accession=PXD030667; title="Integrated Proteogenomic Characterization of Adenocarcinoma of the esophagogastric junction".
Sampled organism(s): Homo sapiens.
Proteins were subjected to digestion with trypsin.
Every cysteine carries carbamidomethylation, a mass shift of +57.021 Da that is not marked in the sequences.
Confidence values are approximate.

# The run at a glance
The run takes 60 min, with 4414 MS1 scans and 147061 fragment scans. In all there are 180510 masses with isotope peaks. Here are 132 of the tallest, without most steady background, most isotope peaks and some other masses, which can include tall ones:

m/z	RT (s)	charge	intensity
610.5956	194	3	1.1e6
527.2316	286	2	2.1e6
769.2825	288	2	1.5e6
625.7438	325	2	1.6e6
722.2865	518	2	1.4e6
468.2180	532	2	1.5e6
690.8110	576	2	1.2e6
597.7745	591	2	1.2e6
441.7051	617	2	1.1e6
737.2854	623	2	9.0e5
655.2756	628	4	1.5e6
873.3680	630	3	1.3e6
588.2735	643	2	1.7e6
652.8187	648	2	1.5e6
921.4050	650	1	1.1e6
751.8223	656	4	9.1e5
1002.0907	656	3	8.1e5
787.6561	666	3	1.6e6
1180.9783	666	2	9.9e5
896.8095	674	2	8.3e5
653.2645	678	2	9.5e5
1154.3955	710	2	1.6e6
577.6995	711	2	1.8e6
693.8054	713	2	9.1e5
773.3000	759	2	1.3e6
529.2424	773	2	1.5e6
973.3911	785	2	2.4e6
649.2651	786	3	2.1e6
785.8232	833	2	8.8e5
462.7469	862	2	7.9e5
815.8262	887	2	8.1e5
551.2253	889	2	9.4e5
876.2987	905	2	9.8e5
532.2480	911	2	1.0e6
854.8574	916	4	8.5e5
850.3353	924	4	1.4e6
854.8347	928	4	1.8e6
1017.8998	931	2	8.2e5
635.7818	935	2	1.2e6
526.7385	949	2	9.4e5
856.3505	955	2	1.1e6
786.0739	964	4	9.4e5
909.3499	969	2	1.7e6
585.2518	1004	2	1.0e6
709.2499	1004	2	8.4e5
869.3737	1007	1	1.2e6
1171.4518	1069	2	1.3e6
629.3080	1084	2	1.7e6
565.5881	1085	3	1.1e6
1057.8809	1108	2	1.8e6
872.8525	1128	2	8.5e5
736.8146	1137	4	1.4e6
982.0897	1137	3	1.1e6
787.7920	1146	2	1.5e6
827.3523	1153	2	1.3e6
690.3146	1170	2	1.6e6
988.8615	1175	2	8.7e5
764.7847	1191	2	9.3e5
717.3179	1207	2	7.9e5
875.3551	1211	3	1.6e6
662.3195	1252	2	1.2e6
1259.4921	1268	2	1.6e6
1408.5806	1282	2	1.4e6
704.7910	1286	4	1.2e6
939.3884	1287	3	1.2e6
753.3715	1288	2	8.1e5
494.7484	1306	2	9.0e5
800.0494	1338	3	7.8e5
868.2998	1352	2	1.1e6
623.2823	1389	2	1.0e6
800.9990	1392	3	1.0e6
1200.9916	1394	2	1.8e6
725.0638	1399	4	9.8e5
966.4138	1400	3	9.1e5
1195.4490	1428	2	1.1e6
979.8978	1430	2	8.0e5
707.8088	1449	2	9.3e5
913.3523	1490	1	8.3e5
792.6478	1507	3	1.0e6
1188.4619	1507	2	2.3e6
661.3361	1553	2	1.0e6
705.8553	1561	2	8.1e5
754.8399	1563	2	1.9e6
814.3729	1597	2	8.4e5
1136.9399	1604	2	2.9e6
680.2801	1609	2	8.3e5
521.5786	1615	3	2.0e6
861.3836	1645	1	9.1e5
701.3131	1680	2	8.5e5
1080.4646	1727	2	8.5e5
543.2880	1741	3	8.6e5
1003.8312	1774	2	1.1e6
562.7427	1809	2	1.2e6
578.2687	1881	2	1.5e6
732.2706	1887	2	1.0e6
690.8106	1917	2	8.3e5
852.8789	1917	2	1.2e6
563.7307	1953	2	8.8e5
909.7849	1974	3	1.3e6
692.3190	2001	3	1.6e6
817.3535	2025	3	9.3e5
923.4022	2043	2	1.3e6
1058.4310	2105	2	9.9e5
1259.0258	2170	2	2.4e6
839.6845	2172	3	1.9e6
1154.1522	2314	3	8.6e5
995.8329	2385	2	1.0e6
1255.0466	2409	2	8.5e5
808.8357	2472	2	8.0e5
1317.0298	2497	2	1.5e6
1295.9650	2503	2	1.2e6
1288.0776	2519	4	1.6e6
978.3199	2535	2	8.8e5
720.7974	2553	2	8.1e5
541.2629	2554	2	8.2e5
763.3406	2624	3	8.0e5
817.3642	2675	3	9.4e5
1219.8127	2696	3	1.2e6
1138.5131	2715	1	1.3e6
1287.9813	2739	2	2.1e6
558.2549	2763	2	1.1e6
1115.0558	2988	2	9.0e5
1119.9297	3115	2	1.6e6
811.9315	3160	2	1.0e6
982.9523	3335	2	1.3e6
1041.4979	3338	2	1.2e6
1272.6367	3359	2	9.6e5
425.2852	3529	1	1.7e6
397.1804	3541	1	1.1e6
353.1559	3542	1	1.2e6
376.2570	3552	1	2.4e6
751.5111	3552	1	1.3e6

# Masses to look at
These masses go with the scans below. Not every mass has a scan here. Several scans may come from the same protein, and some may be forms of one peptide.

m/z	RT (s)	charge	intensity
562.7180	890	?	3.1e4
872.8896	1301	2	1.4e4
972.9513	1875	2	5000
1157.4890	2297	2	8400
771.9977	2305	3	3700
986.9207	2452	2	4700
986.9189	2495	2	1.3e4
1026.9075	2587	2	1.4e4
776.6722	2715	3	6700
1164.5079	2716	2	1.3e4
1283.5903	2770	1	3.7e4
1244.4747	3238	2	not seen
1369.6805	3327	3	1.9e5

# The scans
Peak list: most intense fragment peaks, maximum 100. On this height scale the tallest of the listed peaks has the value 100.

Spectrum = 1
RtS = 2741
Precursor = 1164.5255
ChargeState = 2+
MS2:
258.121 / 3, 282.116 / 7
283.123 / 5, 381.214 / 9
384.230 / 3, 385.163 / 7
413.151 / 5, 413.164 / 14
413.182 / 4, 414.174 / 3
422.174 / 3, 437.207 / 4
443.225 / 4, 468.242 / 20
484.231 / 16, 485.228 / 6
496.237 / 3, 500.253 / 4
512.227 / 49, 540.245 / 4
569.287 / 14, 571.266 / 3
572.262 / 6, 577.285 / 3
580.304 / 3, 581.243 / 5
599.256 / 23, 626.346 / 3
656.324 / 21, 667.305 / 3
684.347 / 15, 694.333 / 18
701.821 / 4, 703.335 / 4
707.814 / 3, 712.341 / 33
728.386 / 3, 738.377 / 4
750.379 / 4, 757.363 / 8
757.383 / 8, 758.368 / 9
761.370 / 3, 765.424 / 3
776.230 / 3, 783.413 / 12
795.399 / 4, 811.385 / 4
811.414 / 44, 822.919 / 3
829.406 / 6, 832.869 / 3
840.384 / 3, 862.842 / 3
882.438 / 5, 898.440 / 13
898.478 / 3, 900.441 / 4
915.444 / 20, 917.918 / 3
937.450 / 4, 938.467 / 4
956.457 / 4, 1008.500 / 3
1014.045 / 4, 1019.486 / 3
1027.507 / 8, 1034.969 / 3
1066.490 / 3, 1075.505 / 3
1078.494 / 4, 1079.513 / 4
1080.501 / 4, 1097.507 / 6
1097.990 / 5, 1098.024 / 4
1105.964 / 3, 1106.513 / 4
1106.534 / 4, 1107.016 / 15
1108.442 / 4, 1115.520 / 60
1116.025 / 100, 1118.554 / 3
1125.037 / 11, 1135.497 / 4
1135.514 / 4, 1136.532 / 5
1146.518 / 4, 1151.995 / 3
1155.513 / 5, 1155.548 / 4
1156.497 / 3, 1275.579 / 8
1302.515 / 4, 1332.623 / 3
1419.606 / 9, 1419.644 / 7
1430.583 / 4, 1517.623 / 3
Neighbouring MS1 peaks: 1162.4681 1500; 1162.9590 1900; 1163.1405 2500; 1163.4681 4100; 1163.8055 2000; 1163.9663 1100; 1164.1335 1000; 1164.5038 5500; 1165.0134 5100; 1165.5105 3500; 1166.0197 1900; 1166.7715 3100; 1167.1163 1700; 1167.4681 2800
Peptide call: HGSMVSLVSGAS[+79.9663]GYSATSTSSFK
ID confidence: high
Source protein: Ceramide transfer protein (CERT1, Q9Y5P4)
Assignments: 282.116 = b3, 381.214 = y3, 385.163 = a4, 413.164 = b4, 468.242 = y4, 484.231 = a5, 512.227 = b5, 569.287 = y5, 571.266 = a6, 581.243 = b6-H2O, 599.256 = b6, 656.324 = y6, 684.347 = a7, 694.333 = b7-H2O, 701.821 = b15-H3PO4^2, 712.341 = b7, 757.363 = y7, 783.413 = a8, 811.385 = y8-NH3, 811.414 = b8, 898.440 = b9, 915.444 = y9, 937.450 = b10-H2O, 1008.500 = b11-H2O, 1078.494 = y10, 1115.520 = p-H3PO4^2, 1116.025 = p-H3PO4^2 M+1, 1135.514 = y11, 1155.513 = p-H2O^2, 1275.579 = y13-H3PO4, 1302.515 = y12, 1332.623 = y14-H3PO4, 1419.644 = y15-H3PO4, 1430.583 = y14, 1517.623 = y15

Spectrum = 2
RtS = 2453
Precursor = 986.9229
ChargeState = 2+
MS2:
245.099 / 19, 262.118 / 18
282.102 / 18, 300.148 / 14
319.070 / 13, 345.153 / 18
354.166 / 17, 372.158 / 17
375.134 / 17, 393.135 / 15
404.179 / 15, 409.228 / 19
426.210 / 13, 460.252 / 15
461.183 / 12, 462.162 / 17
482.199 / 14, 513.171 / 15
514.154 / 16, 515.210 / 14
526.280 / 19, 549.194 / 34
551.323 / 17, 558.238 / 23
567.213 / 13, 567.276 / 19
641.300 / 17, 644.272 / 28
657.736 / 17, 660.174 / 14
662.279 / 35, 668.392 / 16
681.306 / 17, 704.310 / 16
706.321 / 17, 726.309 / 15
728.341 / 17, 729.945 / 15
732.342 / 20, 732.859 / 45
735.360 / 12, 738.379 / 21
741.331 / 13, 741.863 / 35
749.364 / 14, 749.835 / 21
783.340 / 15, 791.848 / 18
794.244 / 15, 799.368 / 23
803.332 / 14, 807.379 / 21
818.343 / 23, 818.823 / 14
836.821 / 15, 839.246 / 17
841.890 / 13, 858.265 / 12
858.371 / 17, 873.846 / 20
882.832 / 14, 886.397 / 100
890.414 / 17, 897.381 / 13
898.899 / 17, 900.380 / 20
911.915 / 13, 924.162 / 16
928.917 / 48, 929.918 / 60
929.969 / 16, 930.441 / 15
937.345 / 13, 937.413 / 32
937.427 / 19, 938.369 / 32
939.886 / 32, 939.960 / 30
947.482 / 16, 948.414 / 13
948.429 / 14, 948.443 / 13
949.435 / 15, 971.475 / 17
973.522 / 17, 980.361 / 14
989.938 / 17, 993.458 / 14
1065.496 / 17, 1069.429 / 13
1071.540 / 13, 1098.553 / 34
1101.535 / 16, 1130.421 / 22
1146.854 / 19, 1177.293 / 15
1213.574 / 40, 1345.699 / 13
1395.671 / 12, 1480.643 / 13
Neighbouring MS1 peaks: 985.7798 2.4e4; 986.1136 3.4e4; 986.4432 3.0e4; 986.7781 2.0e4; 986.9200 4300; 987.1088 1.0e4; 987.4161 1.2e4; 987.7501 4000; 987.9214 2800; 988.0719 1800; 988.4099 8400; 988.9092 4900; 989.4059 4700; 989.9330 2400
Peptide call: SSSMSS[+79.9663]IDLVSASDDVHR
ID confidence: low
Could also be: SSSMS[+79.9663]SIDLVSASDDVHR (low)
Source protein: Ceramide transfer protein (CERT1, Q9Y5P4)
Assignments (first sequence): 375.134 = b4-H2O, 462.162 = b5-H2O, 526.280 = y4, 549.194 = b6-H3PO4, 641.300 = y5, 662.279 = b7-H3PO4, 728.341 = y6, 741.863 = y14-H3PO4^2, 799.368 = y7, 807.379 = y15-H3PO4^2, 886.397 = y8, 1069.429 = b10-H2O, 1098.553 = y10, 1213.574 = y11, 1395.671 = y13-H3PO4

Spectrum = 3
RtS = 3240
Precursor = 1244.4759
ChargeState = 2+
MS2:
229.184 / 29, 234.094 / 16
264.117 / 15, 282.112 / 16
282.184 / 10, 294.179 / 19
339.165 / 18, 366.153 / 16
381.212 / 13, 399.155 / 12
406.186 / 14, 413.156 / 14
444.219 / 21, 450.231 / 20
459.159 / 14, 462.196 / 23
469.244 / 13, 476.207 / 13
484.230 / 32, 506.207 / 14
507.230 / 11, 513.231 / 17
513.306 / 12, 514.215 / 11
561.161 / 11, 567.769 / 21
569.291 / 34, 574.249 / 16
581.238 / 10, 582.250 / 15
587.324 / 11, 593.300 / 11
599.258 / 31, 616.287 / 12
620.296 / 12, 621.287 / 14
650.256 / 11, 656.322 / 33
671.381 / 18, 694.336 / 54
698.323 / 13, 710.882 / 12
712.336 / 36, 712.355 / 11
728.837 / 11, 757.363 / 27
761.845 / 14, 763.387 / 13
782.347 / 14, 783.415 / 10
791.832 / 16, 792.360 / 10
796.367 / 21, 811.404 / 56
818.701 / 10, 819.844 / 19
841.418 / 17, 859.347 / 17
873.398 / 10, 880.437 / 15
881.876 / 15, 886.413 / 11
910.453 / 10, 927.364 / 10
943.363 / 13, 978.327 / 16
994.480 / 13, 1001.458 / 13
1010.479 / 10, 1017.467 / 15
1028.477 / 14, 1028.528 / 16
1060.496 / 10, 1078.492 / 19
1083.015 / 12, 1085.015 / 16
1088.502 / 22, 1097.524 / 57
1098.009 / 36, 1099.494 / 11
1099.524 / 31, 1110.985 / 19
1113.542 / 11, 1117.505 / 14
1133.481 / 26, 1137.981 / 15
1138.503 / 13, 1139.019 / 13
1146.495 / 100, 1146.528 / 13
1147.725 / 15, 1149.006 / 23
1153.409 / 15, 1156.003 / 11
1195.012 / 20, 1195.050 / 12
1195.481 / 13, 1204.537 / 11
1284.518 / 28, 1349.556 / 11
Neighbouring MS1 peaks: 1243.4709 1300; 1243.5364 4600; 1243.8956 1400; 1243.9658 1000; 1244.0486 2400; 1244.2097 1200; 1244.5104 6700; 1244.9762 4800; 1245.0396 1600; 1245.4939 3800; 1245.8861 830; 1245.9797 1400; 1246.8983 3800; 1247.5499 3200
Compared with scan 1, the neutral mass is about 159.90 Da heavier. Recurring here: scan 1's b4, b6, b7, b8, y3, y5, y6 and y7.
Peptide call: HGSMVSLVS[+79.9663]GAS[+79.9663]GYS[+79.9663]ATSTSSFK
ID confidence: fairly high
Source protein: Ceramide transfer protein (CERT1, Q9Y5P4)
Assignments: 282.112 = b3, 294.179 = y2, 381.212 = y3, 413.156 = b4, 450.231 = y4-H2O, 569.291 = y5, 581.238 = b6-H2O, 599.258 = b6, 656.322 = y6, 694.336 = b7-H2O, 712.336 = b7, 757.363 = y7, 783.415 = a8, 811.404 = b8, 880.437 = b9-H3PO4, 1060.496 = y10-H3PO4, 1117.505 = y11-H3PO4, 1195.481 = p-H3PO4^2, 1284.518 = y12-H3PO4

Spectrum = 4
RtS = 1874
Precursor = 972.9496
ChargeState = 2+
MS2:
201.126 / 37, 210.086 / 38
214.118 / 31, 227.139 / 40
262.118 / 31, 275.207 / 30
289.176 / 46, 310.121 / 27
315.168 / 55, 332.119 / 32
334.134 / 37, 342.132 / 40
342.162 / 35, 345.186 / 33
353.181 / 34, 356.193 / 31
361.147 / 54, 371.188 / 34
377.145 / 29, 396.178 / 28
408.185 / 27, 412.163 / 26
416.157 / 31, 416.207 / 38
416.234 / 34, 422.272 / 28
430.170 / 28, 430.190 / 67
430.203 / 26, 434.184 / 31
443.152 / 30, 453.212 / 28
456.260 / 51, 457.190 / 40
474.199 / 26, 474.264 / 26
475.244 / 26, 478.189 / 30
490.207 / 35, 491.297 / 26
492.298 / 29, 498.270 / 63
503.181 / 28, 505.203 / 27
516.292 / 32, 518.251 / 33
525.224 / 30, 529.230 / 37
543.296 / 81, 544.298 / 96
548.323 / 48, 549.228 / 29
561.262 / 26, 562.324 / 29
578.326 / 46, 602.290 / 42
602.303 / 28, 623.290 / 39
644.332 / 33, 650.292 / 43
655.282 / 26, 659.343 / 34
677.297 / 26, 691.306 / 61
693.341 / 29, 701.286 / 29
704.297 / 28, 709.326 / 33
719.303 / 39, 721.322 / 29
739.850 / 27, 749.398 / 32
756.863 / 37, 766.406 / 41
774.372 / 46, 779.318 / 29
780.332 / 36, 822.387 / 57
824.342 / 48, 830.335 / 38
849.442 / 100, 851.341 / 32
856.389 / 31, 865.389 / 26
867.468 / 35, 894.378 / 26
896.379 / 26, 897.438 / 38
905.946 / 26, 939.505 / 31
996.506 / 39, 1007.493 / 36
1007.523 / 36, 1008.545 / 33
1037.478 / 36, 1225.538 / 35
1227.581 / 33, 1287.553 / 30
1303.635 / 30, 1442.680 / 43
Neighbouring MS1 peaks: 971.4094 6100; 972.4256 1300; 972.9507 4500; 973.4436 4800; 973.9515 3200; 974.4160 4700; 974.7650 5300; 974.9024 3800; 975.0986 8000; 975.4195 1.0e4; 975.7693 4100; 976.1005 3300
Peptide call: SLVSGASGYSATSTSS[+79.9663]FKK
ID confidence: low
Source protein: Ceramide transfer protein (CERT1, Q9Y5P4), if the peptide is right
Assignments: 201.126 = b2, 275.207 = y2, 422.272 = y3, 491.297 = y4-H3PO4, 578.326 = y5-H3PO4, 602.303 = b7, 659.343 = b8, 766.406 = y7-H3PO4, 774.372 = y16-H3PO4^2, 822.387 = b9, 867.468 = y8-H3PO4

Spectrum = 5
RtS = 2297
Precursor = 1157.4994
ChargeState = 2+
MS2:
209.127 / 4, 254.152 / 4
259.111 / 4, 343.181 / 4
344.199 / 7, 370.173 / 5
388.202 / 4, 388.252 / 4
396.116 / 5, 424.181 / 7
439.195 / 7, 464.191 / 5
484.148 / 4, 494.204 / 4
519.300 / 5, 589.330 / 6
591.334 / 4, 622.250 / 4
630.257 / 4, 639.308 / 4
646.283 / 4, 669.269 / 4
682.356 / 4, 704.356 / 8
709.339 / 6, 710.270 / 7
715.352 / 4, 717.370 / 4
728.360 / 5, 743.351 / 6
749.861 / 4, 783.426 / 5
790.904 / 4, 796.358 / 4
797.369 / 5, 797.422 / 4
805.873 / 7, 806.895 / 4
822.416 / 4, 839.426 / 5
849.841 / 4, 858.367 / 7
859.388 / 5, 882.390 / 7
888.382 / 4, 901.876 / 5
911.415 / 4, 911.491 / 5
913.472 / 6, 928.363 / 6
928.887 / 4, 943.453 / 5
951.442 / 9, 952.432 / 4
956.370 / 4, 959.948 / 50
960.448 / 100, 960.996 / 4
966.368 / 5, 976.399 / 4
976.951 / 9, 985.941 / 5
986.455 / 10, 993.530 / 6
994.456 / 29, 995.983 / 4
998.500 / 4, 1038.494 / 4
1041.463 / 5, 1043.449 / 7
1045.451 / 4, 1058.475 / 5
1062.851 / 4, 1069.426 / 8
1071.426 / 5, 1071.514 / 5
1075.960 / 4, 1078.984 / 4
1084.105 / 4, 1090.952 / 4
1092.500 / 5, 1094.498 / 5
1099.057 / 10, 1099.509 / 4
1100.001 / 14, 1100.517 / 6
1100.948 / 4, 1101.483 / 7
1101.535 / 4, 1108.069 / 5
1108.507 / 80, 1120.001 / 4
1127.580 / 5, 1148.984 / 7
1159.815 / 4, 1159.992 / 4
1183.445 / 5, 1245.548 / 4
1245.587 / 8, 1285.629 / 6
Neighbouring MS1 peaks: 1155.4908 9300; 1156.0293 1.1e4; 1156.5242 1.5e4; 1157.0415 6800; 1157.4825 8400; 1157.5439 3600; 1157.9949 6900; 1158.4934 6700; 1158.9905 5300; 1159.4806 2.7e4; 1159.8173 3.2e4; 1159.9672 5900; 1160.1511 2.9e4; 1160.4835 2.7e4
Peptide call: DLS[+79.9663]PPDNHLSPQNDDALETR
ID confidence: fairly high
Source protein: E3 ubiquitin-protein ligase TRIM37 (TRIM37, O94972)
Assignments: 396.116 = b3, 424.181 = int(PPDN), 464.191 = int(PDNH), 589.330 = y5, 704.356 = y6, 858.367 = b8-H3PO4, 911.415 = y16^2, 951.442 = y17-NH3^2, 956.370 = b8, 959.948 = y17^2, 960.448 = y17^2 M+1, 994.456 = y18-H3PO4^2, 1043.449 = y18^2, 1058.475 = b10-H3PO4, 1069.426 = b9, 1100.001 = y19^2, 1108.507 = p-H3PO4^2, 1148.984 = p-NH3^2, 1245.587 = y11

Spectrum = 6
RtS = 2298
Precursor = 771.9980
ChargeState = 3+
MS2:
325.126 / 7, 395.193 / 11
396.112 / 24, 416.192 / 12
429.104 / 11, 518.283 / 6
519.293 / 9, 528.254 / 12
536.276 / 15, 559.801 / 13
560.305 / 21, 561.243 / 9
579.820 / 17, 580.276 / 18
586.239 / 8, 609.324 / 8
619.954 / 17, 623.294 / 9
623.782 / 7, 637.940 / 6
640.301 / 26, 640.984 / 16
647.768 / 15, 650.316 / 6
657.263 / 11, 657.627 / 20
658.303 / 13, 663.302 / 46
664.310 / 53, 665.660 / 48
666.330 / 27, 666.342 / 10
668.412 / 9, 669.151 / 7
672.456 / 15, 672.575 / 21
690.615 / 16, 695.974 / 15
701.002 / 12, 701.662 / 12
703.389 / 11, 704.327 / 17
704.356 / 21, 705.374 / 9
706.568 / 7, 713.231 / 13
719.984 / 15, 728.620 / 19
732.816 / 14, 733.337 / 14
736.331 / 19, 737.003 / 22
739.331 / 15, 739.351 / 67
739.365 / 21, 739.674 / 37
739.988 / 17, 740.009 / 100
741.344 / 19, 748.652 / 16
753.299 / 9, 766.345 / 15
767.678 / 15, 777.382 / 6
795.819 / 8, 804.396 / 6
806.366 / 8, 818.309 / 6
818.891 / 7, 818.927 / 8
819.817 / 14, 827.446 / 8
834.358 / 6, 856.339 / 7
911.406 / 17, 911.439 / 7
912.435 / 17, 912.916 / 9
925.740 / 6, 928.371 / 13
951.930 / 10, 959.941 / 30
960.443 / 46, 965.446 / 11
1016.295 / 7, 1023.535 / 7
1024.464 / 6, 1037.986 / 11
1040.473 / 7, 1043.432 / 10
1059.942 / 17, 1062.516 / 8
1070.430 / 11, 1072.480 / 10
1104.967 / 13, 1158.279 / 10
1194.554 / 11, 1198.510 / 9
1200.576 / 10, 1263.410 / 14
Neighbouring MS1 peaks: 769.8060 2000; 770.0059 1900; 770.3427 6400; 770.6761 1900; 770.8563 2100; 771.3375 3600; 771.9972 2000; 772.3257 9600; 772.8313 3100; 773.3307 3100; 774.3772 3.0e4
The same neutral mass as scan 5, at another charge and at about the same time. Shared peaks include that scan's b3, y6, y16^2, y17^2 and y18^2.
Peptide call: DLS[+79.9663]PPDNHLSPQNDDALETR
ID confidence: medium
Could also be: DLSPPDNHLS[+79.9663]PQNDDALETR (very low)
Source protein: E3 ubiquitin-protein ligase TRIM37 (TRIM37, O94972)
Assignments (first sequence): 395.193 = b4-H3PO4, 396.112 = b3, 518.283 = y4, 623.294 = y11^2, 704.356 = y6, 739.351 = p-H3PO4^3, 911.406 = y16^2, 959.941 = y17^2, 960.443 = y17^2 M+1, 1043.432 = y18^2, 1070.430 = b19^2

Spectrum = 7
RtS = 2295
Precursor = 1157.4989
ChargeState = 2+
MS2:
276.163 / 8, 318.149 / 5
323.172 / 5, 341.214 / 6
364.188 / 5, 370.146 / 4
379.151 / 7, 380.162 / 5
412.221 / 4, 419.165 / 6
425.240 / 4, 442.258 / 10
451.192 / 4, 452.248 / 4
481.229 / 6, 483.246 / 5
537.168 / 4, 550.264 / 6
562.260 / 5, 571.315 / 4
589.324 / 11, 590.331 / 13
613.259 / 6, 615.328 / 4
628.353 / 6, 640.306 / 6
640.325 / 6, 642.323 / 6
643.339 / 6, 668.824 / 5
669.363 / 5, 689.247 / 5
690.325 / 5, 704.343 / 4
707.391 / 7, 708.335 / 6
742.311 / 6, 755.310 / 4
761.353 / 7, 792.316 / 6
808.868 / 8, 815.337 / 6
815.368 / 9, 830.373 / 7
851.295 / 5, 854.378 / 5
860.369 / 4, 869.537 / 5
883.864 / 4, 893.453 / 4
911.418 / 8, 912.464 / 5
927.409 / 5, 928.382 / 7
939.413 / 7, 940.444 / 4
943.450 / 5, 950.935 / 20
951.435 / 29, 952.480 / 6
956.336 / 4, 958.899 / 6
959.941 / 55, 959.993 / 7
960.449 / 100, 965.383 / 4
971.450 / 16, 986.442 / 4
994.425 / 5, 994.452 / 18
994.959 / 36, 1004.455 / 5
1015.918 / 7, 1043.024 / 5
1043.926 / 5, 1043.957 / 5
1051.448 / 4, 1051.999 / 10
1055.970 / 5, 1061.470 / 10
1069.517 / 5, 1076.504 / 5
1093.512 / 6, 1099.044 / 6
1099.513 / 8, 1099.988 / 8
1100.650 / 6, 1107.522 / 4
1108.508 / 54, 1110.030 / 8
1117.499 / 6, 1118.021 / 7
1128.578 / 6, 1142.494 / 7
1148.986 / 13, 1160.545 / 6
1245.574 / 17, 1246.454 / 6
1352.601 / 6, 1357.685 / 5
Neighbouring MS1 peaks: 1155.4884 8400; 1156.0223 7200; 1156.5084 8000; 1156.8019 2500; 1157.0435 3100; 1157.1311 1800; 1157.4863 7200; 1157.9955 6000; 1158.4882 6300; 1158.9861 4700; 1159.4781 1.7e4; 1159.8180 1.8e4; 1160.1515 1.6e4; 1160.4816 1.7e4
The same precursor as scan 5 and at about the same time. Recurring here: that scan's y5, y6, y11, y16^2, y17^2 and y19^2.
Peptide call: DLS[+79.9663]PPDNHLSPQNDDALETR
ID confidence: high
Source protein: E3 ubiquitin-protein ligase TRIM37 (TRIM37, O94972)
Assignments: 276.163 = y2, 571.315 = y5-H2O, 589.324 = y5, 704.343 = y6, 854.378 = y15-NH3^2, 911.418 = y16^2, 950.935 = y17-H2O^2, 951.435 = y17-NH3^2, 956.336 = b8, 959.941 = y17^2, 960.449 = y17^2 M+1, 971.450 = b9-H3PO4, 994.452 = y18-H3PO4^2, 994.959 = y18-H3PO4^2 M+1, 1061.470 = y9, 1099.988 = y19^2, 1108.508 = p-H3PO4^2, 1148.986 = p-NH3^2, 1245.574 = y11

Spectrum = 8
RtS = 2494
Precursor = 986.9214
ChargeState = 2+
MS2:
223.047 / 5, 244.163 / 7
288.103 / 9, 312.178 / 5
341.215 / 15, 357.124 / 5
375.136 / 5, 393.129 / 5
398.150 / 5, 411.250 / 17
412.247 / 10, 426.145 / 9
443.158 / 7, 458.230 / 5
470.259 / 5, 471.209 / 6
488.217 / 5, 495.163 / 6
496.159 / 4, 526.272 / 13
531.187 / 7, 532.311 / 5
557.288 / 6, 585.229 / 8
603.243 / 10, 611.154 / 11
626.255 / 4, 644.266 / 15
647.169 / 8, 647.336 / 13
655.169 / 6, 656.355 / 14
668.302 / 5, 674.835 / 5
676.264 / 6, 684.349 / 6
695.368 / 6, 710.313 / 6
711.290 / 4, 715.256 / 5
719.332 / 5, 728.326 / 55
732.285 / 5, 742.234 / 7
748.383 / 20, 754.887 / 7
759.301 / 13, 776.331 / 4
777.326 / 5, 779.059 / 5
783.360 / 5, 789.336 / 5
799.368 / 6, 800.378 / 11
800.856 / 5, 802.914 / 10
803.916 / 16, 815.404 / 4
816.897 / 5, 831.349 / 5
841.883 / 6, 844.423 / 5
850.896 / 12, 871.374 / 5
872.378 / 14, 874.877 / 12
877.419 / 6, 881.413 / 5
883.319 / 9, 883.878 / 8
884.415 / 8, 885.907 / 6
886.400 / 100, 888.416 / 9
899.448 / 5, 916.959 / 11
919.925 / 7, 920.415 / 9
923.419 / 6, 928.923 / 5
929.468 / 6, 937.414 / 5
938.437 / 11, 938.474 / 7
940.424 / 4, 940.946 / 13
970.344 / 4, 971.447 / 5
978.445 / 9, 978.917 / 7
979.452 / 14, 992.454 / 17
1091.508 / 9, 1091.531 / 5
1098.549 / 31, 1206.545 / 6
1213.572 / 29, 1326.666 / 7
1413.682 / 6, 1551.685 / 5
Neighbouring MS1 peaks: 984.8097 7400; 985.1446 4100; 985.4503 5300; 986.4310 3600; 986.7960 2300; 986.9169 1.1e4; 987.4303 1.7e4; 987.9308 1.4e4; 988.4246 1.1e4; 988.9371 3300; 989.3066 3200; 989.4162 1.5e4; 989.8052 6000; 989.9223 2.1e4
Peptide call: SSS[+79.9663]MSSIDLVSASDDVHR
ID confidence: low
Could also be: SSSMS[+79.9663]SIDLVSASDDVHR (very low); S[+79.9663]SSMSSIDLVSASDDVHR (very low); SSSMSS[+79.9663]IDLVSASDDVHR (very low)
Source protein: Ceramide transfer protein (CERT1, Q9Y5P4)
Assignments (first sequence): 312.178 = y2, 375.136 = b4-H3PO4, 411.250 = y3, 526.272 = y4, 647.169 = b6, 710.313 = y6-H2O, 728.326 = y6, 742.234 = b7-H2O, 799.368 = y7, 850.896 = y16-H3PO4^2, 886.400 = y8, 970.344 = b9-H2O, 1098.549 = y10, 1213.572 = y11, 1326.666 = y12, 1413.682 = y13

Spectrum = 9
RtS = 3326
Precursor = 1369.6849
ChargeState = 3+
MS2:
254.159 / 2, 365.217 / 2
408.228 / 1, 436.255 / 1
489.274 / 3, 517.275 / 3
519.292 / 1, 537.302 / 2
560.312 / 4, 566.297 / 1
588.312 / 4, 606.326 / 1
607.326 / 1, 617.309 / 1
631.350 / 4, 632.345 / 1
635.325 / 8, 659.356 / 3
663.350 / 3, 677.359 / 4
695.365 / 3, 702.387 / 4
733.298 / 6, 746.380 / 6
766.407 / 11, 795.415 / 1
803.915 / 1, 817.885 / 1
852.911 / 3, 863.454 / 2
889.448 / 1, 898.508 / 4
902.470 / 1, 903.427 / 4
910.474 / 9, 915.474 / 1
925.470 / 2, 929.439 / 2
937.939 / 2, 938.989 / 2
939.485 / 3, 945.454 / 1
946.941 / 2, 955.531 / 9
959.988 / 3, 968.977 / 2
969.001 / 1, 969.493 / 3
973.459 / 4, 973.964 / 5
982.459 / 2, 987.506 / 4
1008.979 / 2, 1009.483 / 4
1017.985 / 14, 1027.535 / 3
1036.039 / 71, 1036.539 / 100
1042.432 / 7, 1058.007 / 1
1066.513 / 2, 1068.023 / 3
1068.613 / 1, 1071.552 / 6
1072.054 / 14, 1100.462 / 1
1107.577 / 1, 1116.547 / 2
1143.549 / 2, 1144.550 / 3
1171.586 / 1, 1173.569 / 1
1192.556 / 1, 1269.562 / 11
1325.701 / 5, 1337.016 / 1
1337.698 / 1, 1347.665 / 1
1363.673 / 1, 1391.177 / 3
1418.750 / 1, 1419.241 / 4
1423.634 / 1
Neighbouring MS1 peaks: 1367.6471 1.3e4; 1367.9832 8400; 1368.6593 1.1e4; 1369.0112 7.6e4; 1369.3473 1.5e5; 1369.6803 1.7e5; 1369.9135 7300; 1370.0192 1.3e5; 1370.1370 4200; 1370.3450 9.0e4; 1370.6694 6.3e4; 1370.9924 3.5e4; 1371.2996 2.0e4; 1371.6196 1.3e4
Peptide call: KPM[+15.9949]ASFVTTPVPPDFTSELVPSYDSATFVLENFSTLR
ID confidence: low
Could also be: VSLTDTGRFGVGMAILSLLLKPLSCCFVYHM[+15.9949]YRER selected as M+1 (very low)
Source protein: E3 ubiquitin-protein ligase TRIM37 (TRIM37, O94972), if the peptide is right
Assignments (first sequence): 588.312 = b11^2, 606.326 = y5-NH3, 925.470 = y16^2, 973.964 = y17^2, 1071.552 = y19-NH3^2, 1072.054 = b20-H2O^2, 1363.673 = p-H2O^3, 1391.177 = b26^2

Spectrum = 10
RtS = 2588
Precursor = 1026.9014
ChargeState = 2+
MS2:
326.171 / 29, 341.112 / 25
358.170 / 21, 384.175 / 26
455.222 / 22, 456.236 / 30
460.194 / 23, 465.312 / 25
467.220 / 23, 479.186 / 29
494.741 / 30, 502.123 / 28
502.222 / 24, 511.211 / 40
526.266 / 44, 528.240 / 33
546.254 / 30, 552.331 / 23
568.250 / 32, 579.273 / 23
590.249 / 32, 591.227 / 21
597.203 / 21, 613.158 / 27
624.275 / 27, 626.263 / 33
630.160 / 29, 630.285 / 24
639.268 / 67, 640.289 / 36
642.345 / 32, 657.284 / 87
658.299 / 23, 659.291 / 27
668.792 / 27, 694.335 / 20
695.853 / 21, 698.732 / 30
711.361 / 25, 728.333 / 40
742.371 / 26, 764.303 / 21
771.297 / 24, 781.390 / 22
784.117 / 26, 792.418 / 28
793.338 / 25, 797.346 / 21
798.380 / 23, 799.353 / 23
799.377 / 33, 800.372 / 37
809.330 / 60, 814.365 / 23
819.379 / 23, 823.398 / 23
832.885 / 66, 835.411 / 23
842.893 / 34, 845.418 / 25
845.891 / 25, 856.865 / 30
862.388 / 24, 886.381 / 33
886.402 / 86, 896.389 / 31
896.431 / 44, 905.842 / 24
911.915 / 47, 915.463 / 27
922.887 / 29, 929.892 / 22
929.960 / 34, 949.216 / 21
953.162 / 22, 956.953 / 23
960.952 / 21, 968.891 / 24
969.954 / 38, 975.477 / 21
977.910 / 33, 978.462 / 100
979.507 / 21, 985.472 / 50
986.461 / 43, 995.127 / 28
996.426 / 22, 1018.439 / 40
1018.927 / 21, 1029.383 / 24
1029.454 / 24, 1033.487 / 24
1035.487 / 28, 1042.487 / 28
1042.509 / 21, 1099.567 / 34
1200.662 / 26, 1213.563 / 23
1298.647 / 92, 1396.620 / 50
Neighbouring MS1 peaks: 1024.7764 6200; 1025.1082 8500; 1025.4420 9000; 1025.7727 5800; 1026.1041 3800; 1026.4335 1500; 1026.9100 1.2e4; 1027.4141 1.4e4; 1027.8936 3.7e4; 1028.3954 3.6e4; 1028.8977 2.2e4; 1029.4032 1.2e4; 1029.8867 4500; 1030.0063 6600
Peptide call: S[+79.9663]SSMS[+79.9663]SIDLVSASDDVHR
ID confidence: very low
Could also be: S[+79.9663]SS[+79.9663]MSSIDLVSASDDVHR (very low); S[+79.9663]SSMSS[+79.9663]IDLVSASDDVHR (very low); S[+79.9663]S[+79.9663]SMSSIDLVSASDDVHR (very low)
Source protein: Ceramide transfer protein (CERT1, Q9Y5P4), if the peptide is right
Assignments (first sequence): 526.266 = y4, 624.275 = y5-NH3, 728.333 = y6, 799.377 = y7, 886.402 = y8, 977.910 = p-H3PO4^2, 985.472 = y9, 1213.563 = y11

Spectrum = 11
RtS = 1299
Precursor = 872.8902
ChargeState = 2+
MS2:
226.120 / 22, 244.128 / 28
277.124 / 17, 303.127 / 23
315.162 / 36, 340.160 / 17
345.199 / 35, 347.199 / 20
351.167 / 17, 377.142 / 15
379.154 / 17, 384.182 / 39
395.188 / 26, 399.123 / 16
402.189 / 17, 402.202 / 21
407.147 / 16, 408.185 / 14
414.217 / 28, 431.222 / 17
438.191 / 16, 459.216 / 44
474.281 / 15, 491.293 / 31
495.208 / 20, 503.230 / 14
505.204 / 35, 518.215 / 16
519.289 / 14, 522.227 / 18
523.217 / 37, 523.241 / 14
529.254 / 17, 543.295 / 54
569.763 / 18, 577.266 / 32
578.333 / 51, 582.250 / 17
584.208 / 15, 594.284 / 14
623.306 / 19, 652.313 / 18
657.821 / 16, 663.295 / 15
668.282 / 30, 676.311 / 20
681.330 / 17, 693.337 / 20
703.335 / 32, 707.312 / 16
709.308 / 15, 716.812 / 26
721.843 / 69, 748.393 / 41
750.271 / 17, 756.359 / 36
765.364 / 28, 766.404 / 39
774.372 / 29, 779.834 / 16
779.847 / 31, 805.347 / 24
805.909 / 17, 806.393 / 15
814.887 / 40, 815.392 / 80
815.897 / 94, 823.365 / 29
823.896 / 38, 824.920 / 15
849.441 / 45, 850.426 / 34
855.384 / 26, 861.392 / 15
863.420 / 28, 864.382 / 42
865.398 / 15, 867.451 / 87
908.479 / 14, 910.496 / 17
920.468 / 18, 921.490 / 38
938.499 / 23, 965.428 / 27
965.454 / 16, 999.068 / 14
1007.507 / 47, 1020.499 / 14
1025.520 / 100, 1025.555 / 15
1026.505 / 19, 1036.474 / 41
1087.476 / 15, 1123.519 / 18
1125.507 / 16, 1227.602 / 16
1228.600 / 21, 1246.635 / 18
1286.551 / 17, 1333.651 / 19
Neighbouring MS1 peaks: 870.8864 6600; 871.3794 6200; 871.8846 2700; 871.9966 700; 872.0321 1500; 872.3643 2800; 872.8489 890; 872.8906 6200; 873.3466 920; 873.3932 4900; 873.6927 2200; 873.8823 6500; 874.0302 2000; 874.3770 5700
Peptide call: VSGASGYSATSTSS[+79.9663]FKK
ID confidence: medium
Could also be: VSGASGYSATSTS[+79.9663]SFKK (very low)
Source protein: Ceramide transfer protein (CERT1, Q9Y5P4)
Assignments (first sequence): 226.120 = b3-H2O, 244.128 = b3, 303.127 = int(SGAS), 315.162 = b4, 384.182 = b5-H2O, 402.202 = b5, 431.222 = a6, 459.216 = b6, 491.293 = y4-H3PO4, 578.333 = y5-H3PO4, 623.306 = y12-H3PO4^2, 663.295 = y12-H2O^2, 676.311 = y5, 707.312 = y13-NH3^2, 709.308 = b8, 766.404 = y7-H3PO4, 774.372 = y16-H3PO4^2, 779.847 = y15^2, 823.365 = y16^2, 823.896 = p-H3PO4^2, 864.382 = y7, 867.451 = y8-H3PO4, 938.499 = y9-H3PO4, 965.428 = y8, 1025.520 = y10-H3PO4, 1036.474 = y9, 1123.519 = y10, 1286.551 = y11

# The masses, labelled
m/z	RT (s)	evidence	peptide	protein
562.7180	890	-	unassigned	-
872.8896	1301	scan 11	VSGASGYSATSTSS[+79.9663]FKK (site uncertain)	CERT1
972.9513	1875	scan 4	SLVSGASGYSATSTSS[+79.9663]FKK (only a guess)	CERT1, if the peptide is right
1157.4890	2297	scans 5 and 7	DLS[+79.9663]PPDNHLSPQNDDALETR	TRIM37
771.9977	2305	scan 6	DLS[+79.9663]PPDNHLSPQNDDALETR (site uncertain)	TRIM37
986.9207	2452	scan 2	SSSMSS[+79.9663]IDLVSASDDVHR (site uncertain)	CERT1
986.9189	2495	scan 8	SSS[+79.9663]MSSIDLVSASDDVHR (site uncertain)	CERT1
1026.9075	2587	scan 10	S[+79.9663]SSMS[+79.9663]SIDLVSASDDVHR (only a guess)	CERT1, if the peptide is right
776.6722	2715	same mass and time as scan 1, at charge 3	HGSMVSLVSGAS[+79.9663]GYSATSTSSFK	CERT1
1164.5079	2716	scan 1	HGSMVSLVSGAS[+79.9663]GYSATSTSSFK	CERT1
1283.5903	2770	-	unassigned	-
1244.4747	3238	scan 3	HGSMVSLVS[+79.9663]GAS[+79.9663]GYS[+79.9663]ATSTSSFK	CERT1
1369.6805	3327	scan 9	KPM[+15.9949]ASFVTTPVPPDFTSELVPSYDSATFVLENFSTLR (uncertain)	TRIM37, if the peptide is right

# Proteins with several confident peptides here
- Scans 1, 2, 3, 8 and 11: 3 peptides of Ceramide transfer protein (CERT1, Q9Y5P4). These scans cover residues 130-153 and 375-392 of its 624 residues. Scans 4 and 10 may belong here too.